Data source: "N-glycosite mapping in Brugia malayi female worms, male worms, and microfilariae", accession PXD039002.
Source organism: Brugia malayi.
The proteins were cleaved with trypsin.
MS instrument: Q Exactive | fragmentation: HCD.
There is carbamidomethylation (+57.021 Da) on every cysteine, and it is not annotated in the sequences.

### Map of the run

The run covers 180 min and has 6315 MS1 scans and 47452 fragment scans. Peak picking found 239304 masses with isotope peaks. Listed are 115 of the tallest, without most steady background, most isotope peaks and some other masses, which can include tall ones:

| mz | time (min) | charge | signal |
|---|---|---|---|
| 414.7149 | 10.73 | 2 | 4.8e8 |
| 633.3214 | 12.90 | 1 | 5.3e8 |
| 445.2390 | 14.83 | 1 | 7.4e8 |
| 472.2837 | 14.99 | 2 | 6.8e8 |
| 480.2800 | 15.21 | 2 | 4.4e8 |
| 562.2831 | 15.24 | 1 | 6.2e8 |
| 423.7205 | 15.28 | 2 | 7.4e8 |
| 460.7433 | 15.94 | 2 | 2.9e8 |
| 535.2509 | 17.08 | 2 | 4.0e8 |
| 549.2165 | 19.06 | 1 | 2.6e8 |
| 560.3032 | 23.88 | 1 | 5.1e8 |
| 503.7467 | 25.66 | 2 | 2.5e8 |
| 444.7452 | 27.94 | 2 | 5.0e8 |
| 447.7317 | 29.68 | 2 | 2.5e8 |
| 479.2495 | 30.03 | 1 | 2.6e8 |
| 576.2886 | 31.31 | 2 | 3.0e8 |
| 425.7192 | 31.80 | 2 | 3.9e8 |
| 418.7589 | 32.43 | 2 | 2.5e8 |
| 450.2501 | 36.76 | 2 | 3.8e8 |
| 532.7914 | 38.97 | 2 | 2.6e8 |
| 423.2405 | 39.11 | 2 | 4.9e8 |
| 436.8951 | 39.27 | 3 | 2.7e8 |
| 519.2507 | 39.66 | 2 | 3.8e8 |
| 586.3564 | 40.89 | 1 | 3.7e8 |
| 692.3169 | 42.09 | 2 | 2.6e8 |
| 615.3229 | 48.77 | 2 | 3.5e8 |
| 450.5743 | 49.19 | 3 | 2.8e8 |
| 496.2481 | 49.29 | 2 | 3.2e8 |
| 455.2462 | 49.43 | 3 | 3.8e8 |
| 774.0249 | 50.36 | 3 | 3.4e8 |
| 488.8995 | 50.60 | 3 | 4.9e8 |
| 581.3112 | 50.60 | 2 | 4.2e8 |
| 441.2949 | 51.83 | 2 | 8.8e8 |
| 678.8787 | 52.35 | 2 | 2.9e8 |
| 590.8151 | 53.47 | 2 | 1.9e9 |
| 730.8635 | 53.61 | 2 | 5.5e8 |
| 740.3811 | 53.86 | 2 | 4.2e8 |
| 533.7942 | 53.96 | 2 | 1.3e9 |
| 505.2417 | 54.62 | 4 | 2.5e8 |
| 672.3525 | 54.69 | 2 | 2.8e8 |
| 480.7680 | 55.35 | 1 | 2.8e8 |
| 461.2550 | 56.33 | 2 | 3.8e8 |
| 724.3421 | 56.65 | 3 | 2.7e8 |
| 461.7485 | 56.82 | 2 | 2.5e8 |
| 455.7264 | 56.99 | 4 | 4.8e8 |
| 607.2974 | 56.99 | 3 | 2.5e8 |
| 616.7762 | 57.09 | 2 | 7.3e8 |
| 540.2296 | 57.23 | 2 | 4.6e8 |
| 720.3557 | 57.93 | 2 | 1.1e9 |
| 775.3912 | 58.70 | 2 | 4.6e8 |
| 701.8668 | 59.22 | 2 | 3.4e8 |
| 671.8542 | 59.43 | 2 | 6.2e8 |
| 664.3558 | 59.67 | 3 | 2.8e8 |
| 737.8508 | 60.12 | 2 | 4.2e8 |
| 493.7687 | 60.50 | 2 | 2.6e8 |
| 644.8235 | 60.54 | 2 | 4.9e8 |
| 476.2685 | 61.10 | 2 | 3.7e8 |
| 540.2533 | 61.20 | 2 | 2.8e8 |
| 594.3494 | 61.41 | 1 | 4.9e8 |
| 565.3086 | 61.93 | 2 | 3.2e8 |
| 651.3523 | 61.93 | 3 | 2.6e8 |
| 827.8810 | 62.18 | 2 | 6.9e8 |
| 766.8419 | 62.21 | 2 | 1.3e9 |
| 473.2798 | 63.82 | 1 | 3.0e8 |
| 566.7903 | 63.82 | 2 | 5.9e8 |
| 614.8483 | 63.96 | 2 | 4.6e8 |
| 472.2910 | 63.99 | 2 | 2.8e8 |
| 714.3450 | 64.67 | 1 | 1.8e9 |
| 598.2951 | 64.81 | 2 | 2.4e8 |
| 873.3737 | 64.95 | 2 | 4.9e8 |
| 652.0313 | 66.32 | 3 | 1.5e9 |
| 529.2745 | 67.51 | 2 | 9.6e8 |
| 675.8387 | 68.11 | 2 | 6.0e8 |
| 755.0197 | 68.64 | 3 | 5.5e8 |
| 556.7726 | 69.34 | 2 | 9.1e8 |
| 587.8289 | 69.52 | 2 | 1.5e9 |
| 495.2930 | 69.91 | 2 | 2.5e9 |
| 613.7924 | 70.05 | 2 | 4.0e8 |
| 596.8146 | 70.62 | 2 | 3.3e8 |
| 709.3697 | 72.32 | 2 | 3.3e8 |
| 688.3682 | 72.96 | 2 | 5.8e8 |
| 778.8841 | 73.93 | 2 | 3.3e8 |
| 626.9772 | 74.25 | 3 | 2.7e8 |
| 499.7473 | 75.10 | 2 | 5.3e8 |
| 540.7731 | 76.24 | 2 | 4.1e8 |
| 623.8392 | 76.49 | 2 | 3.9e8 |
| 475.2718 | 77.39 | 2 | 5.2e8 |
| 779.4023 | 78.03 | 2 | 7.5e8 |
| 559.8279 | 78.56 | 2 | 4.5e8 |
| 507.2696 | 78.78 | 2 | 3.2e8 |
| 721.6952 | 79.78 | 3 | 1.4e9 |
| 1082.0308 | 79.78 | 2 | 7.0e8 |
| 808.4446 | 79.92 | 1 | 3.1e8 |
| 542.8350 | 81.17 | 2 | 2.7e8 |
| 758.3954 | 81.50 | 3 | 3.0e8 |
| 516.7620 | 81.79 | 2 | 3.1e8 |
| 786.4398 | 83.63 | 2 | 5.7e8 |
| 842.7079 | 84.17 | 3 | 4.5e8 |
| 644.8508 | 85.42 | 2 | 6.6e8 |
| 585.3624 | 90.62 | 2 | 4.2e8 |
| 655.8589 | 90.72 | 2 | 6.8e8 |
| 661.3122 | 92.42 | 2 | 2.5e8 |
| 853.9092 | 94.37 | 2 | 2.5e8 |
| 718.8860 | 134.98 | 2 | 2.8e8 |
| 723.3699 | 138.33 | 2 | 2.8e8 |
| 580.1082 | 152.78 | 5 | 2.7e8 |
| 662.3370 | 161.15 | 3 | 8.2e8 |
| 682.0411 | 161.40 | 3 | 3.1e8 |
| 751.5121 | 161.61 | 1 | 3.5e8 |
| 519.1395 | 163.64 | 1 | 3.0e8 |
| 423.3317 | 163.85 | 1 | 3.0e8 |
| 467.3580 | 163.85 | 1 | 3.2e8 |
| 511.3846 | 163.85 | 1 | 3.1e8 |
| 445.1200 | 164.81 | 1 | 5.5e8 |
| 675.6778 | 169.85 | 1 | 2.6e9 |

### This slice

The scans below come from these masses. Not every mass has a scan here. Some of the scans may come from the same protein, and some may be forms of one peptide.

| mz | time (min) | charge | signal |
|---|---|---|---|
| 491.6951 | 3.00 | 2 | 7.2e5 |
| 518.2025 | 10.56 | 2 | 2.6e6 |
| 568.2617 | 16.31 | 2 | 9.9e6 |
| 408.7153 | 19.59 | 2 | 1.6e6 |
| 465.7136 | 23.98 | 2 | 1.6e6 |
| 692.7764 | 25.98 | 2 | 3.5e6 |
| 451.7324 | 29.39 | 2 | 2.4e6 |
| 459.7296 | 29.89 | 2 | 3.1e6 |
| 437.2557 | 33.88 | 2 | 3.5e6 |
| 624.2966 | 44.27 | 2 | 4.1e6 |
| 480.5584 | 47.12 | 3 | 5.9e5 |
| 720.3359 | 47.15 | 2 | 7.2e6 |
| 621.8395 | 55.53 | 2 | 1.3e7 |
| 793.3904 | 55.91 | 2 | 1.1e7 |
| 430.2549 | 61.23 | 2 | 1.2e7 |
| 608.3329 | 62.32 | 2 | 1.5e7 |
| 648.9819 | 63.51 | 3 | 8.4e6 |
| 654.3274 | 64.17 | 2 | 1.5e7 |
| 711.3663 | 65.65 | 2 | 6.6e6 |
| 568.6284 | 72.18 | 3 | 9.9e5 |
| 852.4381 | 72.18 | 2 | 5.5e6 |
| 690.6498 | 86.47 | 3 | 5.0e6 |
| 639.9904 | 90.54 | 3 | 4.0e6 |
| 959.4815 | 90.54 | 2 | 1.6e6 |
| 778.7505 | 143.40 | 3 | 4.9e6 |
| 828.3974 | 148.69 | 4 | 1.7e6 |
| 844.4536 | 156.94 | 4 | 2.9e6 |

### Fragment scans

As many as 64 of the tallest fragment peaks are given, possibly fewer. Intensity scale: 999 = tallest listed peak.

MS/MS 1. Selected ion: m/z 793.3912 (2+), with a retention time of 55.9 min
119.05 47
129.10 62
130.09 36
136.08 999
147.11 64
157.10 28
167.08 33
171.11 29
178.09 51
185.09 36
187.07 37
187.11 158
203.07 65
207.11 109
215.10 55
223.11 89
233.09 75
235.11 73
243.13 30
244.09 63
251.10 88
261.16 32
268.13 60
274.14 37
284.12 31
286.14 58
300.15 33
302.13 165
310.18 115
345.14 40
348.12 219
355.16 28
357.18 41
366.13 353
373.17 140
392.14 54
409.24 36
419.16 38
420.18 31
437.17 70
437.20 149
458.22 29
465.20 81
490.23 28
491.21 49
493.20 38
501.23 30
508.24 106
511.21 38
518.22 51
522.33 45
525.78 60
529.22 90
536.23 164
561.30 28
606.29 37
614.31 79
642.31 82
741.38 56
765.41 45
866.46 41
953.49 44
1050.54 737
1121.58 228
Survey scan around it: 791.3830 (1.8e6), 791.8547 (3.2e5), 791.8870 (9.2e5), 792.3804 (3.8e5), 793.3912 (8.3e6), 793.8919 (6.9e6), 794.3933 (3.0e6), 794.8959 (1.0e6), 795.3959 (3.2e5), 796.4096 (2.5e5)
Explained peaks: 147.11 y1 | 310.18 y2 | 409.24 y3 | 522.33 y4 | 765.41 y7 | 866.46 y8 | 953.49 y9 | 1050.54 y10 | 525.78 y10++ | 1121.58 y11 | 561.30 y11++ | 251.10 b2 | 366.13 b3 | 465.20 b4 | 536.23 b5 | 129.10 y1-H2O | 130.09 y1-NH3 | 233.09 b2-H2O | 348.12 b3-H2O | 518.22 b5-H2O | 223.11 a2 | 437.20 a4 | 508.24 a5 | 157.10 internal PS-CO | 167.08 internal PS-H2O | 171.11 internal VA | 185.09 internal PS | 187.07 internal GE | 187.11 internal DV-CO | 203.07 internal SD | 215.10 internal DV | 243.13 internal EL | 244.09 internal GGE | 284.12 internal SDV-H2O | 286.14 internal DVA | 300.15 internal GEL | 302.13 internal SDV | 345.14 internal TGGE | 357.18 internal APST | 373.17 internal SDVA | 529.22 internal PSTGGE | 136.08 Imm-Y
Rank 1: YSDVAPSTGGELVYK
Probability correct: 99%
Next best: none
Source protein: Laminin related. see also lmb- protein 1, putative (A0A8L7TC31)

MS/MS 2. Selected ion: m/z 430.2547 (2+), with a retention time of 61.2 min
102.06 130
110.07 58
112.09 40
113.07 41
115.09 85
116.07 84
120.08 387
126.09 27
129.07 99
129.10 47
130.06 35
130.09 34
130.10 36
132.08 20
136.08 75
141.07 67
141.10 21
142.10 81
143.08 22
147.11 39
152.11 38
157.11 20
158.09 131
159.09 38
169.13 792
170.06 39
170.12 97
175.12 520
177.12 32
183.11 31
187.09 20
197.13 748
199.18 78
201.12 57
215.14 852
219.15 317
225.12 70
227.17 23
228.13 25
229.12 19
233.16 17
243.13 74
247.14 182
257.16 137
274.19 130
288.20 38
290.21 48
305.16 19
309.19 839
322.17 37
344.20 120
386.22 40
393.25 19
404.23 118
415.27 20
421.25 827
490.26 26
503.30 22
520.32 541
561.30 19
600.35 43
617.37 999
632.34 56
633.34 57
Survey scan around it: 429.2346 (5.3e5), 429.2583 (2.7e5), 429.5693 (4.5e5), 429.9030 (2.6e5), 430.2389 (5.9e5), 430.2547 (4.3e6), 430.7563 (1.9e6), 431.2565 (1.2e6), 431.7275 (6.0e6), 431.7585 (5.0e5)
Explained peaks: 175.12 y1 | 274.19 y2 | 421.25 y3 | 520.32 y4 | 617.37 y5 | 309.19 y5++ | 243.13 b2 | 157.11 y1-H2O | 158.09 y1-NH3 | 257.16 y2-NH3 | 404.23 y3-NH3 | 503.30 y4-NH3 | 600.35 y5-NH3 | 225.12 b2-H2O | 322.17 b3-H2O | 102.06 a1 | 215.14 a2 | 169.13 internal PV-CO | 197.13 internal PV | 219.15 internal VF-CO | 247.14 internal VF | 344.20 internal PVF | 112.09 Imm-R-NH3 | 120.08 Imm-F
Rank 1: ELPVFVR
Probability correct: 99%
Next best: none
Source protein: Laminin related. see also lmb- protein 1, putative (A0A8L7TC31)

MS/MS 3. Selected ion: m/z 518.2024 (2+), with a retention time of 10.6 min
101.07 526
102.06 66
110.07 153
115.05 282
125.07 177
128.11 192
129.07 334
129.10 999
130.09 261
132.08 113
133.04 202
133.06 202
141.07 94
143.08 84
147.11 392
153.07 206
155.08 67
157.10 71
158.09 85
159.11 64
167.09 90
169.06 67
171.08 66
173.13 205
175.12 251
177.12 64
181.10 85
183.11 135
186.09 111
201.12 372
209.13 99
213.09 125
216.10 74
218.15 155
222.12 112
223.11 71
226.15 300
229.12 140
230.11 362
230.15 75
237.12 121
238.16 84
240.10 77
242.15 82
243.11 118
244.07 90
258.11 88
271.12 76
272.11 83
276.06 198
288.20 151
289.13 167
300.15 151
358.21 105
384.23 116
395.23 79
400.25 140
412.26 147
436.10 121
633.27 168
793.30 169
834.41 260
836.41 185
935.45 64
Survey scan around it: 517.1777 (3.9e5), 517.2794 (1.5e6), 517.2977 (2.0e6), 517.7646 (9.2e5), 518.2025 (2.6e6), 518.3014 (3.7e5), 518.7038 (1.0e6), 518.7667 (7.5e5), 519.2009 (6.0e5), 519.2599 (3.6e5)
Explained peaks: 133.06 y1 | 230.11 y2 | 358.21 y3 | 633.27 y5 | 793.30 y6 | 115.05 b2 | 243.11 b3 | 213.09 y2-NH3 | 101.07 Imm-Q | 133.04 Imm-C(cam)
Rank 1: GGQCDCKPN
Probability correct: 85%
Next best: none
Source protein: Laminin related. see also lmb- protein 1, putative (A0A8L7TC31)

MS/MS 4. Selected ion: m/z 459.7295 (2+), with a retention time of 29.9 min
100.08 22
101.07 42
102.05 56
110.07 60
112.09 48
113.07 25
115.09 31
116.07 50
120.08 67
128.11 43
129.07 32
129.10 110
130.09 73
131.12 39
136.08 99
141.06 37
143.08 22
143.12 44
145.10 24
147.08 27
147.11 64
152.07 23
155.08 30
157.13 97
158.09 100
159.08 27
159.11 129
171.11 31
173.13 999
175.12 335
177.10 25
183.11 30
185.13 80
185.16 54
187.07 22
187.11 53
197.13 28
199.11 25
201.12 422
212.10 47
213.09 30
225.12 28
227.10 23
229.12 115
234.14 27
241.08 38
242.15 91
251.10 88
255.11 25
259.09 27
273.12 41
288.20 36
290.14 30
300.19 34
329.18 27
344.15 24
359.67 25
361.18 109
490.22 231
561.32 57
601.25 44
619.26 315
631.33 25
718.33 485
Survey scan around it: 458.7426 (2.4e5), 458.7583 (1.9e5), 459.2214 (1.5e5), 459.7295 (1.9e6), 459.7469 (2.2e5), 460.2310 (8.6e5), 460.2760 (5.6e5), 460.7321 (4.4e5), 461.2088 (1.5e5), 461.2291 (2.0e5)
Explained peaks: 175.12 y1 | 290.14 y2 | 361.18 y3 | 490.22 y4 | 619.26 y5 | 718.33 y6 | 359.67 y6++ | 201.12 b2 | 300.19 b3 | 158.09 y1-NH3 | 273.12 y2-NH3 | 344.15 y3-NH3 | 601.25 y5-H2O | 183.11 b2-H2O | 173.13 a2 | 159.08 internal AD-CO | 187.07 internal AD | 229.12 internal VE | 241.08 internal EE-H2O | 259.09 internal EE | 102.05 Imm-E | 112.09 Imm-R-NH3
Rank 1: SLVEEADR
Probability correct: 99%
Next best: none
Source protein: Laminin related. see also lmb- protein 1, putative (A0A8L7TC31)

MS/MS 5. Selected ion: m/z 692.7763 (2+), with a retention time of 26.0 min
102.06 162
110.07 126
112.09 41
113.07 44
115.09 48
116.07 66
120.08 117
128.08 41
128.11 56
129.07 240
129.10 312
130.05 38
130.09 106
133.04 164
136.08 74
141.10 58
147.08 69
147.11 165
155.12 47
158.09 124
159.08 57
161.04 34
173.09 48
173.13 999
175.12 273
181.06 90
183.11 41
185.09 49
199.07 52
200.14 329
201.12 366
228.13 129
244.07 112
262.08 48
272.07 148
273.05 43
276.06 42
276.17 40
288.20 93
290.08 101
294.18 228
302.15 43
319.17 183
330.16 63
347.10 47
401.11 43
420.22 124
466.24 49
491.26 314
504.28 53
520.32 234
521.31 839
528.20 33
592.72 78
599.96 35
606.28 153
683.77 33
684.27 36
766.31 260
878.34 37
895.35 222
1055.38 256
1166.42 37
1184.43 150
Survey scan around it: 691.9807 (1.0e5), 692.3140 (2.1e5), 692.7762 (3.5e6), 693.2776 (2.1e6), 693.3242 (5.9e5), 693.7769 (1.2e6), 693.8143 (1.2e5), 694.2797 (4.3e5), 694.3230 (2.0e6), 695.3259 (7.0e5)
Explained peaks: 175.12 y1 | 319.17 y3 | 420.22 y4 | 491.26 y5 | 606.28 y6 | 766.31 y7 | 895.35 y8 | 1055.38 y9 | 528.20 y9++ | 1184.43 y10 | 592.72 y10++ | 201.12 b2 | 330.16 b3 | 158.09 y1-NH3 | 302.15 y3-NH3 | 1166.42 y10-H2O | 183.11 b2-H2O | 173.13 a2 | 683.77 parent-H2O++ | 159.08 internal TG | 173.09 internal AT | 262.08 internal EC-CO | 272.07 internal EC-H2O | 276.06 internal CD | 290.08 internal EC | 347.10 internal CDA | 102.06 Imm-E | 112.09 Imm-R-NH3 | 133.04 Imm-C(cam) | 684.27 parent-H2O++ isotope
Rank 1: SLECECDATGSR
Probability correct: 99%
Next best: none
Source protein: Laminin related. see also lmb- protein 1, putative (A0A8L7TC31)

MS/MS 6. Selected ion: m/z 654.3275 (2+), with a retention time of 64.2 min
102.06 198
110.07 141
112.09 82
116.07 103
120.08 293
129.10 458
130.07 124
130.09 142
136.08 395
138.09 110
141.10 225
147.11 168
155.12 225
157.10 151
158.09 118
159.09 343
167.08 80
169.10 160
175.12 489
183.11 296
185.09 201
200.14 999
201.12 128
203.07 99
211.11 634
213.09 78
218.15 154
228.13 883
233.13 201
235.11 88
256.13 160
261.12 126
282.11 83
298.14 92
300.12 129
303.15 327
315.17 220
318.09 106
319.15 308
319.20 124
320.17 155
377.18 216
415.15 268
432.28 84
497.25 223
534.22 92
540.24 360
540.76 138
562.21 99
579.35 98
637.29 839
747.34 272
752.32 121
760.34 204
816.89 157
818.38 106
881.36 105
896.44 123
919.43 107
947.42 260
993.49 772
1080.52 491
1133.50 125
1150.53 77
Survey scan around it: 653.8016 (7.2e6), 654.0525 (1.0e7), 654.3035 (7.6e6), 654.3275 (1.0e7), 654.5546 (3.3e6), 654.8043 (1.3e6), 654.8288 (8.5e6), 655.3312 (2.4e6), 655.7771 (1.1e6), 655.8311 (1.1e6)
Explained peaks: 147.11 y1 | 218.15 y2 | 319.20 y3 | 432.28 y4 | 579.35 y5 | 896.44 y8 | 993.49 y9 | 497.25 y9++ | 1080.52 y10 | 540.76 y10++ | 228.13 b2 | 315.17 b3 | 129.10 y1-H2O | 130.09 y1-NH3 | 201.12 y2-NH3 | 211.11 b2-NH3 | 298.14 b3-NH3 | 200.14 a2 | 282.11 internal PSD-H2O | 300.12 internal PSD | 318.09 internal SDD | 415.15 internal PSDD | 562.21 internal PSDDF | 120.08 Imm-F
Rank 1: NLSPSDDFLTAK
Probability correct: 99%
Next best: none
Source protein: Laminin related. see also lmb- protein 1, putative (A0A8L7TC31)

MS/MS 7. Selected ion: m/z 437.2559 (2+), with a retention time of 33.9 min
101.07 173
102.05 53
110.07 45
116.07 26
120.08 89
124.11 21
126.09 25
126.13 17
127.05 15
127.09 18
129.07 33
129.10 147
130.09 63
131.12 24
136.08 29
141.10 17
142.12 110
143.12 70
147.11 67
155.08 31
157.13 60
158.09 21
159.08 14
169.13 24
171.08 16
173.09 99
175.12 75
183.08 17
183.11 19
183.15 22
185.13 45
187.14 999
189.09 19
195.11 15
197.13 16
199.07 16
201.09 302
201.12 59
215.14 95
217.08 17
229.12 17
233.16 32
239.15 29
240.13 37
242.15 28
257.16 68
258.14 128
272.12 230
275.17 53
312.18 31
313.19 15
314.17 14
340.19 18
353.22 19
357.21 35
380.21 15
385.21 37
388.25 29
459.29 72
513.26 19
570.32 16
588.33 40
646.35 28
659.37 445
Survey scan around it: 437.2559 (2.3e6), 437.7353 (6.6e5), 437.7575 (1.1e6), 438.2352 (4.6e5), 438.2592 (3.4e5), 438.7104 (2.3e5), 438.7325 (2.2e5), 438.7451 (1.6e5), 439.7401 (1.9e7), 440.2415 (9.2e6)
Explained peaks: 147.11 y1 | 275.17 y2 | 388.25 y3 | 459.29 y4 | 588.33 y5 | 659.37 y6 | 215.14 b2 | 129.10 y1-H2O | 130.09 y1-NH3 | 257.16 y2-H2O | 258.14 y2-NH3 | 570.32 y5-H2O | 197.13 b2-H2O | 187.14 a2 | 157.13 internal IA-CO | 173.09 internal AE-CO | 183.08 internal AE-H2O | 185.13 internal IA | 201.09 internal AE | 242.15 internal LQ | 272.12 internal AEA | 313.19 internal ALQ | 314.17 internal IAE | 385.21 internal IAEA | 101.07 Imm-Q | 102.05 Imm-E
Rank 1: TIAEALQK
Probability correct: 99%
Next best: none
Source protein: Laminin related. see also lmb- protein 1, putative (A0A8L7TC31)

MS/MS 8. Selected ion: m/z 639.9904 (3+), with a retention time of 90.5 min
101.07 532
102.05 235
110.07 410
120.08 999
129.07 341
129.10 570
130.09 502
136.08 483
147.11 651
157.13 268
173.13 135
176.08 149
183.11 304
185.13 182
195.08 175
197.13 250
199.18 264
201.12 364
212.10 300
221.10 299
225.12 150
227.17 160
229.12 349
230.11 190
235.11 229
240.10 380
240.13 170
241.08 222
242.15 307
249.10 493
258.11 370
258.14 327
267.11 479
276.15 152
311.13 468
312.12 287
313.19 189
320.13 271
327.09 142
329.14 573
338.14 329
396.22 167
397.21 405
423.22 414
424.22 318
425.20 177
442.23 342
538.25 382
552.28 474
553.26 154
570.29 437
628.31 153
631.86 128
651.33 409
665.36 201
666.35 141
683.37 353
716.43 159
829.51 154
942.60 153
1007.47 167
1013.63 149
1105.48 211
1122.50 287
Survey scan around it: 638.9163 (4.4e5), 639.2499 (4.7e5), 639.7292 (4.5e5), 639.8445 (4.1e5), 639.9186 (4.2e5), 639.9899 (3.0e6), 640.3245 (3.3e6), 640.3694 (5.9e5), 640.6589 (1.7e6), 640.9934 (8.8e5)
Explained peaks: 147.11 y1 | 276.15 y2 | 423.22 y3 | 538.25 y4 | 651.33 y5 | 1007.47 y8 | 1122.50 y9 | 258.11 b2 | 329.14 b3 | 442.23 b4 | 570.29 b5 | 683.37 b6 | 129.10 y1-H2O | 130.09 y1-NH3 | 258.14 y2-H2O | 1105.48 y9-NH3 | 240.10 b2-H2O | 241.08 b2-NH3 | 311.13 b3-H2O | 312.12 b3-NH3 | 424.22 b4-H2O | 425.20 b4-NH3 | 552.28 b5-H2O | 553.26 b5-NH3 | 665.36 b6-H2O | 666.35 b6-NH3 | 101.07 a1 | 230.11 a2 | 157.13 internal AI-CO | 185.13 internal AI | 199.18 internal LL-CO | 201.12 internal LD-CO | 227.17 internal LL | 229.12 internal LD | 242.15 internal IQ | 313.19 internal AIQ | 102.05 Imm-E | 120.08 Imm-F
Rank 1: QEAIQLLDNNQLDFEK
Probability correct: 99%
Next best: none
Source protein: Laminin related. see also lmb- protein 1, putative (A0A8L7TC31)
Probable second peptide in the scan: EHALLAQTLGVK, charge 2, m/z 640.37; its peaks: 267.11 b2 | 338.14 b3 | 716.43 y7 | 829.51 y8 | 942.60 y9 | 1013.63 y10

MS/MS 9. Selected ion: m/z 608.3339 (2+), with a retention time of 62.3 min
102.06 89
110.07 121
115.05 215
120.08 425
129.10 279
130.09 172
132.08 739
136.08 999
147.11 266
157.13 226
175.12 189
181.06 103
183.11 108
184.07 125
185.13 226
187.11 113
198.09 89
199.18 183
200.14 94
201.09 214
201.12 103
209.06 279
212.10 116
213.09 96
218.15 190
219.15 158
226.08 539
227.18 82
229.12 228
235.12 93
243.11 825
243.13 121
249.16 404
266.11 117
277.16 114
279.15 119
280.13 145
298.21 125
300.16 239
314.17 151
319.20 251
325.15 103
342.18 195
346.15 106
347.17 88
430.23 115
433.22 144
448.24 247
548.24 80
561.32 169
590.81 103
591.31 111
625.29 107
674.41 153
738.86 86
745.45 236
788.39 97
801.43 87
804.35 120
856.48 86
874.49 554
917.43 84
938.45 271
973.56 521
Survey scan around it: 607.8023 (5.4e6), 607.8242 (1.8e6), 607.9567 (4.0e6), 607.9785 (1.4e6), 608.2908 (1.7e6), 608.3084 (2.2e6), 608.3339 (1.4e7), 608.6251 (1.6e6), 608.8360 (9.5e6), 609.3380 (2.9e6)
Explained peaks: 147.11 y1 | 218.15 y2 | 319.20 y3 | 448.24 y4 | 561.32 y5 | 674.41 y6 | 745.45 y7 | 874.49 y8 | 973.56 y9 | 243.11 b2 | 342.18 b3 | 129.10 y1-H2O | 130.09 y1-NH3 | 200.14 y2-H2O | 201.12 y2-NH3 | 430.23 y4-H2O | 856.48 y8-H2O | 226.08 b2-NH3 | 325.15 b3-NH3 | 298.21 internal ALI | 300.16 internal VEA | 314.17 internal EAL | 102.06 Imm-E
Rank 1: NQVEALIETAK
Probability correct: 99%
Next best: none
Source protein: Laminin related. see also lmb- protein 1, putative (A0A8L7TC31)

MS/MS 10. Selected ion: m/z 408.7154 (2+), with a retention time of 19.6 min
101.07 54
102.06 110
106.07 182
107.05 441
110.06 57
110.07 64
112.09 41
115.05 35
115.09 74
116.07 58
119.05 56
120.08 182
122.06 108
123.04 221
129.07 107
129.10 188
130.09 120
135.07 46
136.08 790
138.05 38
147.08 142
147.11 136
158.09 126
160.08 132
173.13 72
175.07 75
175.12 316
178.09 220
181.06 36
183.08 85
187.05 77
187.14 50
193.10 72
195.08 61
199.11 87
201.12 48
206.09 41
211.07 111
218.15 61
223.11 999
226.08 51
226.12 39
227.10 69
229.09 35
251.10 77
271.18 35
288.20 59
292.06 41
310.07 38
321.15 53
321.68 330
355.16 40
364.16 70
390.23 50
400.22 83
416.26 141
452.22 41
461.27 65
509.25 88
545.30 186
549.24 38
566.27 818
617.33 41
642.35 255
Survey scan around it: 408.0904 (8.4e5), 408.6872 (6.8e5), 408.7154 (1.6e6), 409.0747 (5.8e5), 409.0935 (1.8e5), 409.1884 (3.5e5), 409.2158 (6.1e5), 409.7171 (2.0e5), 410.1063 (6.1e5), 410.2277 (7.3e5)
Explained peaks: 175.12 y1 | 288.20 y2 | 416.26 y3 | 545.30 y4 | 642.35 y5 | 321.68 y5++ | 175.07 b2 | 158.09 y1-NH3 | 271.18 y2-NH3 | 147.08 a2 | 101.07 Imm-Q | 102.06 Imm-E | 112.09 Imm-R-NH3
Rank 1: SSPEQIR
Probability correct: 85%
Next best: none
Source protein: Laminin related. see also lmb- protein 1, putative (A0A8L7TC31)

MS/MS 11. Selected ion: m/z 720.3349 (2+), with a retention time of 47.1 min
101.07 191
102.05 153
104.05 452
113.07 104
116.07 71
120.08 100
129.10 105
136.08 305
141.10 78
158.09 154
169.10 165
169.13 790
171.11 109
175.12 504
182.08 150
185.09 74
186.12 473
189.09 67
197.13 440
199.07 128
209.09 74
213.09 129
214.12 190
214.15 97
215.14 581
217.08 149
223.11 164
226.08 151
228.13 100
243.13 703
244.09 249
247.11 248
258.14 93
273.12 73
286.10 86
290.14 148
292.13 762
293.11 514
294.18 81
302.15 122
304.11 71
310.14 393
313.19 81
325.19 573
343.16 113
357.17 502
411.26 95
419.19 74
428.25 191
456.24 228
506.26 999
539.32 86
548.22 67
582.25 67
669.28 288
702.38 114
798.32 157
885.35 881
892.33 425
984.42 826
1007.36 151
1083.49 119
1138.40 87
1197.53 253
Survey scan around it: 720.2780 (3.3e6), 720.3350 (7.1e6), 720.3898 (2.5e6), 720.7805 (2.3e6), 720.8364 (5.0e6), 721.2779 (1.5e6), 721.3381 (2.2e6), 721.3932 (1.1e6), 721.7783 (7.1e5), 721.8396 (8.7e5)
Explained peaks: 175.12 y1 | 290.14 y2 | 419.19 y3 | 582.25 y4 | 669.28 y5 | 798.32 y6 | 885.35 y7 | 984.42 y8 | 1083.49 y9 | 1197.53 y10 | 243.13 b2 | 357.17 b3 | 456.24 b4 | 158.09 y1-NH3 | 273.12 y2-NH3 | 215.14 a2 | 428.25 a4 | 286.10 internal SES-H2O | 304.11 internal SES | 313.19 internal NVV | 343.16 internal ENV | 102.05 Imm-E | 136.08 Imm-Y
Rank 1: IENVVSESYEDR
Probability correct: 99%
Next best: none
Source protein: Laminin related. see also lmb- protein 1, putative (A0A8L7TC31)

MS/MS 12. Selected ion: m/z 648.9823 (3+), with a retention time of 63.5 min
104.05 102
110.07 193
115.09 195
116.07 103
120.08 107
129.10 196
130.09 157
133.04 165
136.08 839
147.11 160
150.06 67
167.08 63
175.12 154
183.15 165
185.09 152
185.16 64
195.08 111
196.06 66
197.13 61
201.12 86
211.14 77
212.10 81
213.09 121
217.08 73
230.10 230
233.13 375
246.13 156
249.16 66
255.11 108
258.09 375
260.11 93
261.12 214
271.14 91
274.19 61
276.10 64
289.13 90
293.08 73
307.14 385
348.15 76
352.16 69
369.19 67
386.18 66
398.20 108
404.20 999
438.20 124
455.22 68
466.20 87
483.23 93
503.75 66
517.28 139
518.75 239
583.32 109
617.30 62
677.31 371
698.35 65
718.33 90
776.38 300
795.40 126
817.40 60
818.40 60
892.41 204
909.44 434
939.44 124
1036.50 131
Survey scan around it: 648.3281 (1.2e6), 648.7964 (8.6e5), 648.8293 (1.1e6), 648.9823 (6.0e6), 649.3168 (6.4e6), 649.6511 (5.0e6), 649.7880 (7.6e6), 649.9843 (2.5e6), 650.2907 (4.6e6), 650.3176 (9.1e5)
Explained peaks: 147.11 y1 | 307.14 y2 | 404.20 y3 | 517.28 y4 | 677.31 y5 | 776.38 y6 | 939.44 y7 | 1036.50 y8 | 518.75 y8++ | 212.10 b2 | 483.23 b4 | 909.44 b8 | 455.22 b8++ | 503.75 b9++ | 129.10 y1-H2O | 130.09 y1-NH3 | 289.13 y2-H2O | 386.18 y3-H2O | 195.08 b2-NH3 | 466.20 b4-NH3 | 892.41 b8-NH3 | 183.15 internal PI-CO | 185.09 internal PD-CO | 211.14 internal PI | 213.09 internal PD | 217.08 internal TD | 230.10 internal PC-CO | 233.13 internal PY-CO | 258.09 internal PC | 260.11 internal VC | 261.12 internal PY | 369.19 internal PDR | 133.04 Imm-C(cam) | 136.08 Imm-Y
Rank 1: NPDRPITDPYVCLPCK
Probability correct: 99%
Next best: none
Source protein: Laminin related. see also lmb- protein 1, putative (A0A8L7TC31)

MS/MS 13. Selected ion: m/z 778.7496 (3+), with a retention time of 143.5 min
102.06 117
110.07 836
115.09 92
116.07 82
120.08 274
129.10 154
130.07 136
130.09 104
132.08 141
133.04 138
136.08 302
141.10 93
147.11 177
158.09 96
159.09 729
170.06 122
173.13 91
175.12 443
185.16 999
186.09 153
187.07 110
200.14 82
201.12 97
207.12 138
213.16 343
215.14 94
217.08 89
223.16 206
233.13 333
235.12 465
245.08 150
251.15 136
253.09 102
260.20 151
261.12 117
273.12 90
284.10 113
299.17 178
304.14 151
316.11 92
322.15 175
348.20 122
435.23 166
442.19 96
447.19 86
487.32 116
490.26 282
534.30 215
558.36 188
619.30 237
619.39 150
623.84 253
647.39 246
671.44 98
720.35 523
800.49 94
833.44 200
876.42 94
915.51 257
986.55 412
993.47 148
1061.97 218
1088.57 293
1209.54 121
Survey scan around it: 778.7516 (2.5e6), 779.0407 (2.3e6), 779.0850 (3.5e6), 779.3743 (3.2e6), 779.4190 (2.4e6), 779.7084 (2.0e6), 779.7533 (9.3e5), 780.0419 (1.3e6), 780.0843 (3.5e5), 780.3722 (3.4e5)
Explained peaks: 147.11 y1 | 260.20 y2 | 487.32 y4 | 558.36 y5 | 671.44 y6 | 800.49 y7 | 915.51 y8 | 986.55 y9 | 623.84 y11++ | 213.16 b2 | 534.30 b5 | 647.39 b6 | 1088.57 b10 | 129.10 y1-H2O | 130.09 y1-NH3 | 185.16 a2 | 619.39 a6 | 299.17 internal IAN | 304.14 internal SPH-H2O | 316.11 internal ADE | 322.15 internal SPH | 348.20 internal PHI | 435.23 internal ISPH | 442.19 internal PTEN | 447.19 internal PYAD | 102.06 Imm-E | 110.07 Imm-H | 136.08 Imm-Y
Rank 1: VISPHIPTENPYADEIANLLK
Probability correct: 99%
Next best: none
Source protein: Laminin related. see also lmb- protein 1, putative (A0A8L7TC31)
Probable second peptide in the scan: VLWNFDHTLSECLTESIDR, charge 3, m/z 779.04; its peaks: 175.12 y1 | 490.26 y4 | 619.30 y5 | 720.35 y6 | 833.44 y7 | 993.47 y8 | 1209.54 y10

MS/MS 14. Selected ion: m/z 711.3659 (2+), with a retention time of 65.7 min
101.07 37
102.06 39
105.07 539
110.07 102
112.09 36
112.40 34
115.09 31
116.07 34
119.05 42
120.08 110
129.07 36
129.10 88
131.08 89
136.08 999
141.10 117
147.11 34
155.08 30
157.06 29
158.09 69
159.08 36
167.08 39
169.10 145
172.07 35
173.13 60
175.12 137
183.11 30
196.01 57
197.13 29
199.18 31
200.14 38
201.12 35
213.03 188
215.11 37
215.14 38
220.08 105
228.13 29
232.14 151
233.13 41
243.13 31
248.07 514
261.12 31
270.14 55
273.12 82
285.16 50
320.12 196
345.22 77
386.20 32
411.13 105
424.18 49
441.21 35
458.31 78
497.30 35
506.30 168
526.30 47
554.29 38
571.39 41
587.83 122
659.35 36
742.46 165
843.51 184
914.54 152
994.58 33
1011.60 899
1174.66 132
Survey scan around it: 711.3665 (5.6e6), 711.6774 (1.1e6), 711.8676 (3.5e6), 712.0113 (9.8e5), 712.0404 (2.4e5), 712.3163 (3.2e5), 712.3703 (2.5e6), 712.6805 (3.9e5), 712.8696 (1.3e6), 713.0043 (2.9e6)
Explained peaks: 175.12 y1 | 232.14 y2 | 345.22 y3 | 458.31 y4 | 571.39 y5 | 742.46 y7 | 843.51 y8 | 914.54 y9 | 1011.60 y10 | 506.30 y10++ | 1174.66 y11 | 587.83 y11++ | 248.07 b2 | 411.13 b3 | 158.09 y1-NH3 | 215.11 y2-NH3 | 497.30 y10-H2O++ | 220.08 a2 | 131.08 internal TG-CO | 141.10 internal PA-CO | 159.08 internal TG | 169.10 internal PA | 172.07 internal GN | 200.14 internal NL-CO | 228.13 internal NL | 233.13 internal YP-CO | 261.12 internal YP | 270.14 internal PAT | 273.12 internal TGN | 285.16 internal GNL | 386.20 internal TGNL | 441.21 internal PATGN | 554.29 internal PATGNL | 112.09 Imm-R-NH3 | 136.08 Imm-Y
Rank 1: SCYPATGNLLIGR
Probability correct: 99%
Next best: none
Source protein: Laminin related. see also lmb- protein 1, putative (A0A8L7TC31)

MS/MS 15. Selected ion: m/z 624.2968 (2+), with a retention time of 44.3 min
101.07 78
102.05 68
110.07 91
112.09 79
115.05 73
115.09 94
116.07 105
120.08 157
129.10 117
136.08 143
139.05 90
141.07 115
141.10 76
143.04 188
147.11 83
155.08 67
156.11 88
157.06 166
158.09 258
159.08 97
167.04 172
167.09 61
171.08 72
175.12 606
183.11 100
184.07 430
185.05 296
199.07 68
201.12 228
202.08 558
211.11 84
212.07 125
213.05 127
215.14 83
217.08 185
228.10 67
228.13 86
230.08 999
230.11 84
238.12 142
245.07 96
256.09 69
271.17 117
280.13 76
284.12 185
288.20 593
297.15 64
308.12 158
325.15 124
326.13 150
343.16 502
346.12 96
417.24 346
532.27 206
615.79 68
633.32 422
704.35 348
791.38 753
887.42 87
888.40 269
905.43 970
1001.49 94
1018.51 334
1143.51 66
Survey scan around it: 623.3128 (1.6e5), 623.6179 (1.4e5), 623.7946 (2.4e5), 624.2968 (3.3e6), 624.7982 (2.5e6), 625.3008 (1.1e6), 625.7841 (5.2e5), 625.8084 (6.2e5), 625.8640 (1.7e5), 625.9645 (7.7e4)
Explained peaks: 175.12 y1 | 288.20 y2 | 417.24 y3 | 532.27 y4 | 633.32 y5 | 704.35 y6 | 791.38 y7 | 905.43 y8 | 1018.51 y9 | 230.08 b2 | 343.16 b3 | 158.09 y1-NH3 | 271.17 y2-NH3 | 887.42 y8-H2O | 888.40 y8-NH3 | 1001.49 y9-NH3 | 212.07 b2-H2O | 213.05 b2-NH3 | 325.15 b3-H2O | 326.13 b3-NH3 | 202.08 a2 | 615.79 parent-NH3++ | 141.07 internal SA-H2O | 159.08 internal SA | 199.07 internal TD-H2O | 217.08 internal TD | 228.13 internal LN | 245.07 internal DE | 346.12 internal TDE | 102.05 Imm-E | 112.09 Imm-R-NH3
Rank 1: NDLNSATDELR
Probability correct: 99%
Next best: none
Source protein: Laminin related. see also lmb- protein 1, putative (A0A8L7TC31)

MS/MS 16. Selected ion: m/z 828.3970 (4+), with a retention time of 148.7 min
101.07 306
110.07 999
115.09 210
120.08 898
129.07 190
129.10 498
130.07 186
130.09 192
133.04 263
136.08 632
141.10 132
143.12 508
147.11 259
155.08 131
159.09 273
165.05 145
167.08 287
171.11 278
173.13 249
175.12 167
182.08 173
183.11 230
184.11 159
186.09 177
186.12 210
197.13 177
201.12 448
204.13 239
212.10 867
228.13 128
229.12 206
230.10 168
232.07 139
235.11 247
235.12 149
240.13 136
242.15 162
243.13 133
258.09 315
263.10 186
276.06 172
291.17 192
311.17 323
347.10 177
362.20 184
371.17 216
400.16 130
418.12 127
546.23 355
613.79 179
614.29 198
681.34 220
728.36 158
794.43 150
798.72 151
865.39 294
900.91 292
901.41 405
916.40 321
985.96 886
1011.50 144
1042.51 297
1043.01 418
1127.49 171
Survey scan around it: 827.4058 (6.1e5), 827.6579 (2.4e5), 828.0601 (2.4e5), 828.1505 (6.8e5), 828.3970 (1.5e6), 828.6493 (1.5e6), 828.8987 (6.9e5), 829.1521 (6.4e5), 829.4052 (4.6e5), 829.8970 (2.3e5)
Explained peaks: 147.11 y1 | 204.13 y2 | 291.17 y3 | 362.20 y4 | 1011.50 y9 | 865.39 y15++ | 900.91 y16++ | 985.96 y18++ | 1042.51 y19++ | 728.36 y20+++ | 798.72 y22+++ | 201.12 b2 | 546.23 b5 | 916.40 b8 | 1127.49 b10 | 129.10 y1-H2O | 130.09 y1-NH3 | 186.12 y2-H2O | 183.11 b2-H2O | 240.13 b3-H2O | 173.13 a2 | 143.12 internal IG-CO | 171.11 internal IG | 184.11 internal PN-CO | 186.09 internal GQ | 212.10 internal PN | 229.12 internal DL | 230.10 internal CP-CO | 232.07 internal AC | 235.11 internal FD-CO | 242.15 internal GIA | 258.09 internal CP | 263.10 internal FD | 276.06 internal CD | 311.17 internal PNV | 347.10 internal ACD | 371.17 internal PCL | 400.16 internal HFD | 418.12 internal CPC | 681.34 internal PCLPNV | 101.07 Imm-Q | 110.07 Imm-H | 120.08 Imm-F | 133.04 Imm-C(cam) | 901.41 y16++ isotope | 1043.01 y19++ isotope
Rank 1: VTGQCPCLPNVIGIACDLCAVHHFDLASGK with an M+1 precursor
Probability correct: 90%
Next best: none
Source protein: Laminin related. see also lmb- protein 1, putative (A0A8L7TC31)

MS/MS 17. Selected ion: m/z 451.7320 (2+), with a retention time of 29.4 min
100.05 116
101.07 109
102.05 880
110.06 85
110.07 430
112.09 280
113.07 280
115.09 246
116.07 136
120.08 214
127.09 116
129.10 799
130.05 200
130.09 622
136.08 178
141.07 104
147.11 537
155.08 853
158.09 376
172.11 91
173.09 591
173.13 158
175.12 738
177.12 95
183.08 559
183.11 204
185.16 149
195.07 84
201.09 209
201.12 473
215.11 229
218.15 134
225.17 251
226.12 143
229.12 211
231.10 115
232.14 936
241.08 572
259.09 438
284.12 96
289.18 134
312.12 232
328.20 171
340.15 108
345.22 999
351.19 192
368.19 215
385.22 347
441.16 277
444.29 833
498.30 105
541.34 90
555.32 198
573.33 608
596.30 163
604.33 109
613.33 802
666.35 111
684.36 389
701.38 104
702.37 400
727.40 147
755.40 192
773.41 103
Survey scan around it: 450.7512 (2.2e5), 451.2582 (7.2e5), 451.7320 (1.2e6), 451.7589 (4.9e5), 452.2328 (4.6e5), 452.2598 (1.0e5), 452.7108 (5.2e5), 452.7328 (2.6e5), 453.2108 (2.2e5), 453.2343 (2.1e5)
Explained peaks: 175.12 y1 | 232.14 y2 | 345.22 y3 | 444.29 y4 | 573.33 y5 | 702.37 y6 | 773.41 y7 | 201.09 b2 | 158.09 y1-NH3 | 215.11 y2-NH3 | 328.20 y3-NH3 | 555.32 y5-H2O | 684.36 y6-H2O | 755.40 y7-H2O | 183.08 b2-H2O | 312.12 b3-H2O | 441.16 b4-H2O | 102.05 a1 | 173.09 a2 | 201.12 internal EV-CO | 229.12 internal EV | 231.10 internal EE-CO | 241.08 internal EE-H2O | 259.09 internal EE | 112.09 Imm-R-NH3
Rank 1: EAEEVLGR
Probability correct: 99%
Next best: none
Source protein: Laminin related. see also lmb- protein 1, putative (A0A8L7TC31)
Probable second peptide in the scan: RLDLDAAK, charge 2, m/z 451.26; its peaks: 147.11 y1 | 218.15 y2 | 289.18 y3 | 385.22 b3 | 498.30 b4 | 613.33 b5

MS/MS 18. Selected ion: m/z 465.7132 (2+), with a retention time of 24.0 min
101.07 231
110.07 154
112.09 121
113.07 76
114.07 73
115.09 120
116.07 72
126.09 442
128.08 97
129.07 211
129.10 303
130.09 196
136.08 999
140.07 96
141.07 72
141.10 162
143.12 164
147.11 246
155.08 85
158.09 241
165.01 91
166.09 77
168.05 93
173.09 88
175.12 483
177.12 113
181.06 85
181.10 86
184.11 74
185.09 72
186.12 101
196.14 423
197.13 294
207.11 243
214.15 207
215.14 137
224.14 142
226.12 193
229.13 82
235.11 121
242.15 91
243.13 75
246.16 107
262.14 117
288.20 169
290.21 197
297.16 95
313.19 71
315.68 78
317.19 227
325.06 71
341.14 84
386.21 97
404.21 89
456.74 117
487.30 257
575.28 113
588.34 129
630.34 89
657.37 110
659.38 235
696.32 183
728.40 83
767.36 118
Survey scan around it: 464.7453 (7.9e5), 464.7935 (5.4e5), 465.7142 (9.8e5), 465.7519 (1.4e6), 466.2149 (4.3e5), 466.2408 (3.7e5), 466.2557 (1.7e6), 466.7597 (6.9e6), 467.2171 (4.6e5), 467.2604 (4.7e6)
Explained peaks: 147.11 y1 | 262.14 y2 | 404.21 y4 | 696.32 y6 | 767.36 y7 | 235.11 b2 | 129.10 y1-H2O | 130.09 y1-NH3 | 207.11 a2 | 136.08 Imm-Y
Rank 1: YAYEAADK
Probability correct: 98%
Next best: none
Source protein: Laminin related. see also lmb- protein 1, putative (A0A8L7TC31)

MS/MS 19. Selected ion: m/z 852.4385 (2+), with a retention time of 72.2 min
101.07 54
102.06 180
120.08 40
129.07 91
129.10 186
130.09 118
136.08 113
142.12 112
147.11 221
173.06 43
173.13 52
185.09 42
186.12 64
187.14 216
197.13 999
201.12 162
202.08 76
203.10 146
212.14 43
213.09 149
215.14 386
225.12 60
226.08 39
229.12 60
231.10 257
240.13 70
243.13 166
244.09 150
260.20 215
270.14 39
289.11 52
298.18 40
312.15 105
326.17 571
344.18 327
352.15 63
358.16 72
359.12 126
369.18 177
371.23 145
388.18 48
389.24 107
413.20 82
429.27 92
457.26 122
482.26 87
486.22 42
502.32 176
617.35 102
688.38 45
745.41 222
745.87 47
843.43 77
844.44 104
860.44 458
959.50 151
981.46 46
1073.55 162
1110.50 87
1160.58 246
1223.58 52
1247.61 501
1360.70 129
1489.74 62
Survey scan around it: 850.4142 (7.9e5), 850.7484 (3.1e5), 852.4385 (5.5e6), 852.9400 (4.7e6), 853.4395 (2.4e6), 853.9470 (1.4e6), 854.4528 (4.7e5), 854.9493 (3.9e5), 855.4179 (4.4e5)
Explained peaks: 147.11 y1 | 260.20 y2 | 389.24 y3 | 502.32 y4 | 617.35 y5 | 688.38 y6 | 745.41 y7 | 860.44 y8 | 959.50 y9 | 1073.55 y10 | 1160.58 y11 | 1247.61 y12 | 1360.70 y13 | 1489.74 y14 | 215.14 b2 | 344.18 b3 | 457.26 b4 | 844.44 b8 | 129.10 y1-H2O | 130.09 y1-NH3 | 371.23 y3-H2O | 197.13 b2-H2O | 326.17 b3-H2O | 187.14 a2 | 429.27 a4 | 843.43 parent-H2O++ | 101.07 internal GA-CO | 129.07 internal GA | 173.06 internal DG | 173.13 internal IS-CO | 201.12 internal IS | 202.08 internal SN | 203.10 internal TE-CO | 213.09 internal TE-H2O | 225.12 internal EI-H2O | 229.12 internal DL | 231.10 internal TE | 243.13 internal EI | 244.09 internal DGA | 289.11 internal SSN | 358.16 internal DLE | 359.12 internal DGAD | 388.18 internal SSNV | 102.06 Imm-E
Rank 1: ITEISSNVDGADLELK
Probability correct: 99%
Next best: none
Source protein: Laminin related. see also lmb- protein 1, putative (A0A8L7TC31)

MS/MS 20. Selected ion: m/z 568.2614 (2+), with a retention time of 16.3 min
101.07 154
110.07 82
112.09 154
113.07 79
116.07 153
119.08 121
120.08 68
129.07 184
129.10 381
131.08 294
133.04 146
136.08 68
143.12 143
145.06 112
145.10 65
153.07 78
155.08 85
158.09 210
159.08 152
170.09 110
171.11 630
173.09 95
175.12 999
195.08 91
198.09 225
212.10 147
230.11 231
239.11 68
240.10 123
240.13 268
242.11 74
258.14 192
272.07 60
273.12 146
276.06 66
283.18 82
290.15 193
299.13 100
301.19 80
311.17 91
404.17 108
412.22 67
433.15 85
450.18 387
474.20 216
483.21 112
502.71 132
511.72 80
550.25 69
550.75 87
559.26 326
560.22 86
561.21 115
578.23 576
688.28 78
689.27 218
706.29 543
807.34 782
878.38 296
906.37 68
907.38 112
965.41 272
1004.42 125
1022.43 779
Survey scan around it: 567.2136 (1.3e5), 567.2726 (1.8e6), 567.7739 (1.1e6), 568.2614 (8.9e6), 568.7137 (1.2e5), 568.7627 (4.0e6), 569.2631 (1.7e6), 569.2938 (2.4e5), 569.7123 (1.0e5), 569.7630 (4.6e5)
Explained peaks: 175.12 y1 | 290.15 y2 | 450.18 y3 | 578.23 y4 | 706.29 y5 | 807.34 y6 | 404.17 y6++ | 878.38 y7 | 965.41 y8 | 483.21 y8++ | 1022.43 y9 | 511.72 y9++ | 171.11 b2 | 258.14 b3 | 158.09 y1-NH3 | 273.12 y2-NH3 | 433.15 y3-NH3 | 560.22 y4-H2O | 561.21 y4-NH3 | 688.28 y5-H2O | 689.27 y5-NH3 | 474.20 y8-H2O++ | 1004.42 y9-H2O | 502.71 y9-H2O++ | 240.13 b3-H2O | 311.17 b4-H2O | 412.22 b5-H2O | 143.12 a2 | 559.26 parent-H2O++ | 131.08 internal SA-CO | 145.06 internal GS | 145.10 internal AT-CO | 155.08 internal AT-H2O | 159.08 internal SA | 173.09 internal AT | 212.10 internal TQ-H2O | 230.11 internal TQ | 276.06 internal CD | 101.07 Imm-Q | 112.09 Imm-R-NH3 | 133.04 Imm-C(cam)
Rank 1: IGSATQQCDR
Probability correct: 99%
Next best: none
Source protein: Laminin related. see also lmb- protein 1, putative (A0A8L7TC31)

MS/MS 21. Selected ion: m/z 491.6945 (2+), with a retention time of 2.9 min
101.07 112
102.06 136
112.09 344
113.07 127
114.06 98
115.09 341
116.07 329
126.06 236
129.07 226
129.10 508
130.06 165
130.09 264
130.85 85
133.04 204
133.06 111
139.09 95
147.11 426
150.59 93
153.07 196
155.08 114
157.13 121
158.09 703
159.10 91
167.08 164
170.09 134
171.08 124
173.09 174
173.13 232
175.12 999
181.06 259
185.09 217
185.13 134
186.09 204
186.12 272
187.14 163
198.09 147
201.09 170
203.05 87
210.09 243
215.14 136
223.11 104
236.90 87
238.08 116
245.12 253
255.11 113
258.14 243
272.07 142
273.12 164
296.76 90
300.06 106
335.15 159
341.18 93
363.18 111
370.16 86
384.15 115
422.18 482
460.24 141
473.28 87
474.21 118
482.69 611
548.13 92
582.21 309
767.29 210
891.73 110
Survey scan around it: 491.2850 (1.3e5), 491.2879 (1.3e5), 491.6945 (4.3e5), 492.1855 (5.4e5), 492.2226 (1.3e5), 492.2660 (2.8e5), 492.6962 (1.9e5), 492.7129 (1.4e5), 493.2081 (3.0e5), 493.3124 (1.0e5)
Explained peaks: 175.12 y1 | 335.15 y2 | 422.18 y3 | 582.21 y4 | 767.29 y6 | 384.15 y6++ | 273.12 b3 | 158.09 y1-NH3 | 198.09 b2-H2O | 255.11 b3-H2O | 101.07 a1 | 245.12 a3 | 482.69 parent-H2O++ | 112.09 Imm-R-NH3 | 133.04 Imm-C(cam)
Rank 1: QSGQCSCR
Probability correct: 90%
Next best: none
Source protein: Laminin related. see also lmb- protein 1, putative (A0A8L7TC31)

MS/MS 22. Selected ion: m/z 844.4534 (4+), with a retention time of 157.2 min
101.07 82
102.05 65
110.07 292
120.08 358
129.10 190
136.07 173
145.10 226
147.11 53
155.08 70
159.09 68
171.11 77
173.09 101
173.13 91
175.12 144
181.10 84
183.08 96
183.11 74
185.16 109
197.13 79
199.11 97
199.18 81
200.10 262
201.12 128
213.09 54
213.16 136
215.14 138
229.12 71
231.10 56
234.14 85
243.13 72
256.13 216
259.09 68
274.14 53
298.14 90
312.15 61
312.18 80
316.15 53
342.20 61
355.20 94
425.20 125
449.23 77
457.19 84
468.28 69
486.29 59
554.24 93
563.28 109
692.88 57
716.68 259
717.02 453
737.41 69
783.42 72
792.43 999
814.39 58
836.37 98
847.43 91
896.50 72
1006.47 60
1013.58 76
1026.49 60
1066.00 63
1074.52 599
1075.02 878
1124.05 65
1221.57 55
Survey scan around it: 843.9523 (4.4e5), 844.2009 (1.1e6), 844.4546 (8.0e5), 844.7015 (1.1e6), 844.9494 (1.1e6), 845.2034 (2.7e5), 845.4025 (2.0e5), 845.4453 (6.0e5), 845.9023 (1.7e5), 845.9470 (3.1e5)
Explained peaks: 175.12 y1 | 312.18 y2 | 449.23 y3 | 563.28 y4 | 836.37 y7 | 1006.47 y9 | 1221.57 y11 | 1074.52 y19++ | 716.68 y19+++ | 1124.05 y20++ | 173.09 b2 | 274.14 b3 | 486.29 b5 | 1013.58 b10 | 1066.00 y19-NH3++ | 155.08 b2-H2O | 256.13 b3-H2O | 355.20 b4-H2O | 468.28 b5-H2O | 783.42 b8-H2O | 896.50 b9-H2O | 145.10 a2 | 298.14 internal IDS-H2O | 316.15 internal IDS | 342.20 internal LID | 425.20 internal PPTE | 457.19 internal PTEE | 554.24 internal PPTEE | 101.07 Imm-Q | 102.05 Imm-E | 110.07 Imm-H | 120.08 Imm-F | 717.02 y19+++ isotope | 1075.02 y19++ isotope
Rank 1: TATVLIDSIVLVPPTEELFISQGISADNHHR with an M+2 precursor
Probability correct: 90%
Next best: none
Source protein: Laminin related. see also lmb- protein 1, putative (A0A8L7TC31)

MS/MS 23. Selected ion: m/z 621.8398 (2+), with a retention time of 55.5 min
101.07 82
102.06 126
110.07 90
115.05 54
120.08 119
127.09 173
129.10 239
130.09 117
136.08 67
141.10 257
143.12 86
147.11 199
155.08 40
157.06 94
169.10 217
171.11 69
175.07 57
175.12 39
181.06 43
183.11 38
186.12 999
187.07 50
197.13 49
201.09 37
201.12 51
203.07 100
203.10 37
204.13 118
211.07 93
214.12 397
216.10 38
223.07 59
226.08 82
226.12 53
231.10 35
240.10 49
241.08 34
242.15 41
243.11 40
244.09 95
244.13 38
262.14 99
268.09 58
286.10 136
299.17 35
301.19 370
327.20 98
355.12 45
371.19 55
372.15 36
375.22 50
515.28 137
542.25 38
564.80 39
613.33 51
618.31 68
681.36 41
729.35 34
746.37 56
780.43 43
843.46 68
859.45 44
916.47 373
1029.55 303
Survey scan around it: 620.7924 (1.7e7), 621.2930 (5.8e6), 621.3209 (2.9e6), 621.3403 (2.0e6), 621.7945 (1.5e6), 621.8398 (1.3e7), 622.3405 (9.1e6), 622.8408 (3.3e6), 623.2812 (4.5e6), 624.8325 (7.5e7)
Explained peaks: 147.11 y1 | 262.14 y2 | 375.22 y3 | 618.31 y5 | 746.37 y6 | 859.45 y7 | 916.47 y8 | 1029.55 y9 | 515.28 y9++ | 214.12 b2 | 327.20 b3 | 129.10 y1-H2O | 130.09 y1-NH3 | 244.13 y2-H2O | 186.12 a2 | 613.33 parent-NH3++ | 143.12 internal IG-CO | 171.11 internal IG | 216.10 internal NE-CO | 226.08 internal NE-H2O | 242.15 internal LQ | 243.11 internal QN | 244.09 internal NE | 299.17 internal GLQ | 372.15 internal QNE | 101.07 Imm-Q | 102.06 Imm-E
Rank 1: NVIGLQNEIDK
Probability correct: 99%
Next best: none
Source protein: Laminin related. see also lmb- protein 1, putative (A0A8L7TC31)

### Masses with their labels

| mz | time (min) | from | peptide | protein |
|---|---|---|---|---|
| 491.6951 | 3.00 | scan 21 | QSGQCSCR | Laminin related. see also lmb- protein 1, putative (A0A8L7TC31) |
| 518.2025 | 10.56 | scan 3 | GGQCDCKPN | Laminin related. see also lmb- protein 1, putative (A0A8L7TC31) |
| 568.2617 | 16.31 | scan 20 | IGSATQQCDR | Laminin related. see also lmb- protein 1, putative (A0A8L7TC31) |
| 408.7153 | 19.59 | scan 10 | SSPEQIR | Laminin related. see also lmb- protein 1, putative (A0A8L7TC31) |
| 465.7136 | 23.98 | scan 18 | YAYEAADK | Laminin related. see also lmb- protein 1, putative (A0A8L7TC31) |
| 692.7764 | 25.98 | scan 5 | SLECECDATGSR | Laminin related. see also lmb- protein 1, putative (A0A8L7TC31) |
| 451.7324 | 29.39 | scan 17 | EAEEVLGR | Laminin related. see also lmb- protein 1, putative (A0A8L7TC31) |
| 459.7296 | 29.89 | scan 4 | SLVEEADR | Laminin related. see also lmb- protein 1, putative (A0A8L7TC31) |
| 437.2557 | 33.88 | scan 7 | TIAEALQK | Laminin related. see also lmb- protein 1, putative (A0A8L7TC31) |
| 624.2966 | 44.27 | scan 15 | NDLNSATDELR | Laminin related. see also lmb- protein 1, putative (A0A8L7TC31) |
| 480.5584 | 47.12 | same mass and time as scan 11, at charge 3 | IENVVSESYEDR | Laminin related. see also lmb- protein 1, putative (A0A8L7TC31) |
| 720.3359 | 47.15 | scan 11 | IENVVSESYEDR | Laminin related. see also lmb- protein 1, putative (A0A8L7TC31) |
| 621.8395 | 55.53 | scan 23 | NVIGLQNEIDK | Laminin related. see also lmb- protein 1, putative (A0A8L7TC31) |
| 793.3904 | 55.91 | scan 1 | YSDVAPSTGGELVYK | Laminin related. see also lmb- protein 1, putative (A0A8L7TC31) |
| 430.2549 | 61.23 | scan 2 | ELPVFVR | Laminin related. see also lmb- protein 1, putative (A0A8L7TC31) |
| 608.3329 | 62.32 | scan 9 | NQVEALIETAK | Laminin related. see also lmb- protein 1, putative (A0A8L7TC31) |
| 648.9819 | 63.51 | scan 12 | NPDRPITDPYVCLPCK | Laminin related. see also lmb- protein 1, putative (A0A8L7TC31) |
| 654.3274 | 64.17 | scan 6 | NLSPSDDFLTAK | Laminin related. see also lmb- protein 1, putative (A0A8L7TC31) |
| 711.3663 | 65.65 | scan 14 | SCYPATGNLLIGR | Laminin related. see also lmb- protein 1, putative (A0A8L7TC31) |
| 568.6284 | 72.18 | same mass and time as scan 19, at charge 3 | ITEISSNVDGADLELK | Laminin related. see also lmb- protein 1, putative (A0A8L7TC31) |
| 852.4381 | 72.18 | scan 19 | ITEISSNVDGADLELK | Laminin related. see also lmb- protein 1, putative (A0A8L7TC31) |
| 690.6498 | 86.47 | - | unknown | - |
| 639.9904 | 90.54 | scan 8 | QEAIQLLDNNQLDFEK | Laminin related. see also lmb- protein 1, putative (A0A8L7TC31) |
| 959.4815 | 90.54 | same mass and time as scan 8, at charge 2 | QEAIQLLDNNQLDFEK | Laminin related. see also lmb- protein 1, putative (A0A8L7TC31) |
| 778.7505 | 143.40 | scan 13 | VISPHIPTENPYADEIANLLK | Laminin related. see also lmb- protein 1, putative (A0A8L7TC31) |
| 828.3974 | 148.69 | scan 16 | VTGQCPCLPNVIGIACDLCAVHHFDLASGK with an M+1 precursor | Laminin related. see also lmb- protein 1, putative (A0A8L7TC31) |
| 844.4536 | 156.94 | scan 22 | TATVLIDSIVLVPPTEELFISQGISADNHHR with an M+2 precursor | Laminin related. see also lmb- protein 1, putative (A0A8L7TC31) |

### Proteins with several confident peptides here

- Scans 1, 2, 3, 4, 5, 6, 7, 8, 9, 10, 11, 12, 13, 14, 15, 16, 17, 18, 19, 20, 21, 22 and 23: 23 peptides of Laminin related. see also lmb- protein 1, putative (A0A8L7TC31). These scans cover residues 36-48, 100-111, 198-233, 392-407, 580-586, 653-664, 703-733, 773-784, 792-800, 839-846, 1053-1082, 1148-1157, 1206-1216, 1254-1264, 1283-1306, 1362-1377, 1461-1468, 1521-1527, 1574-1581, 1630-1640 and 1676-1683 of its 1791 residues.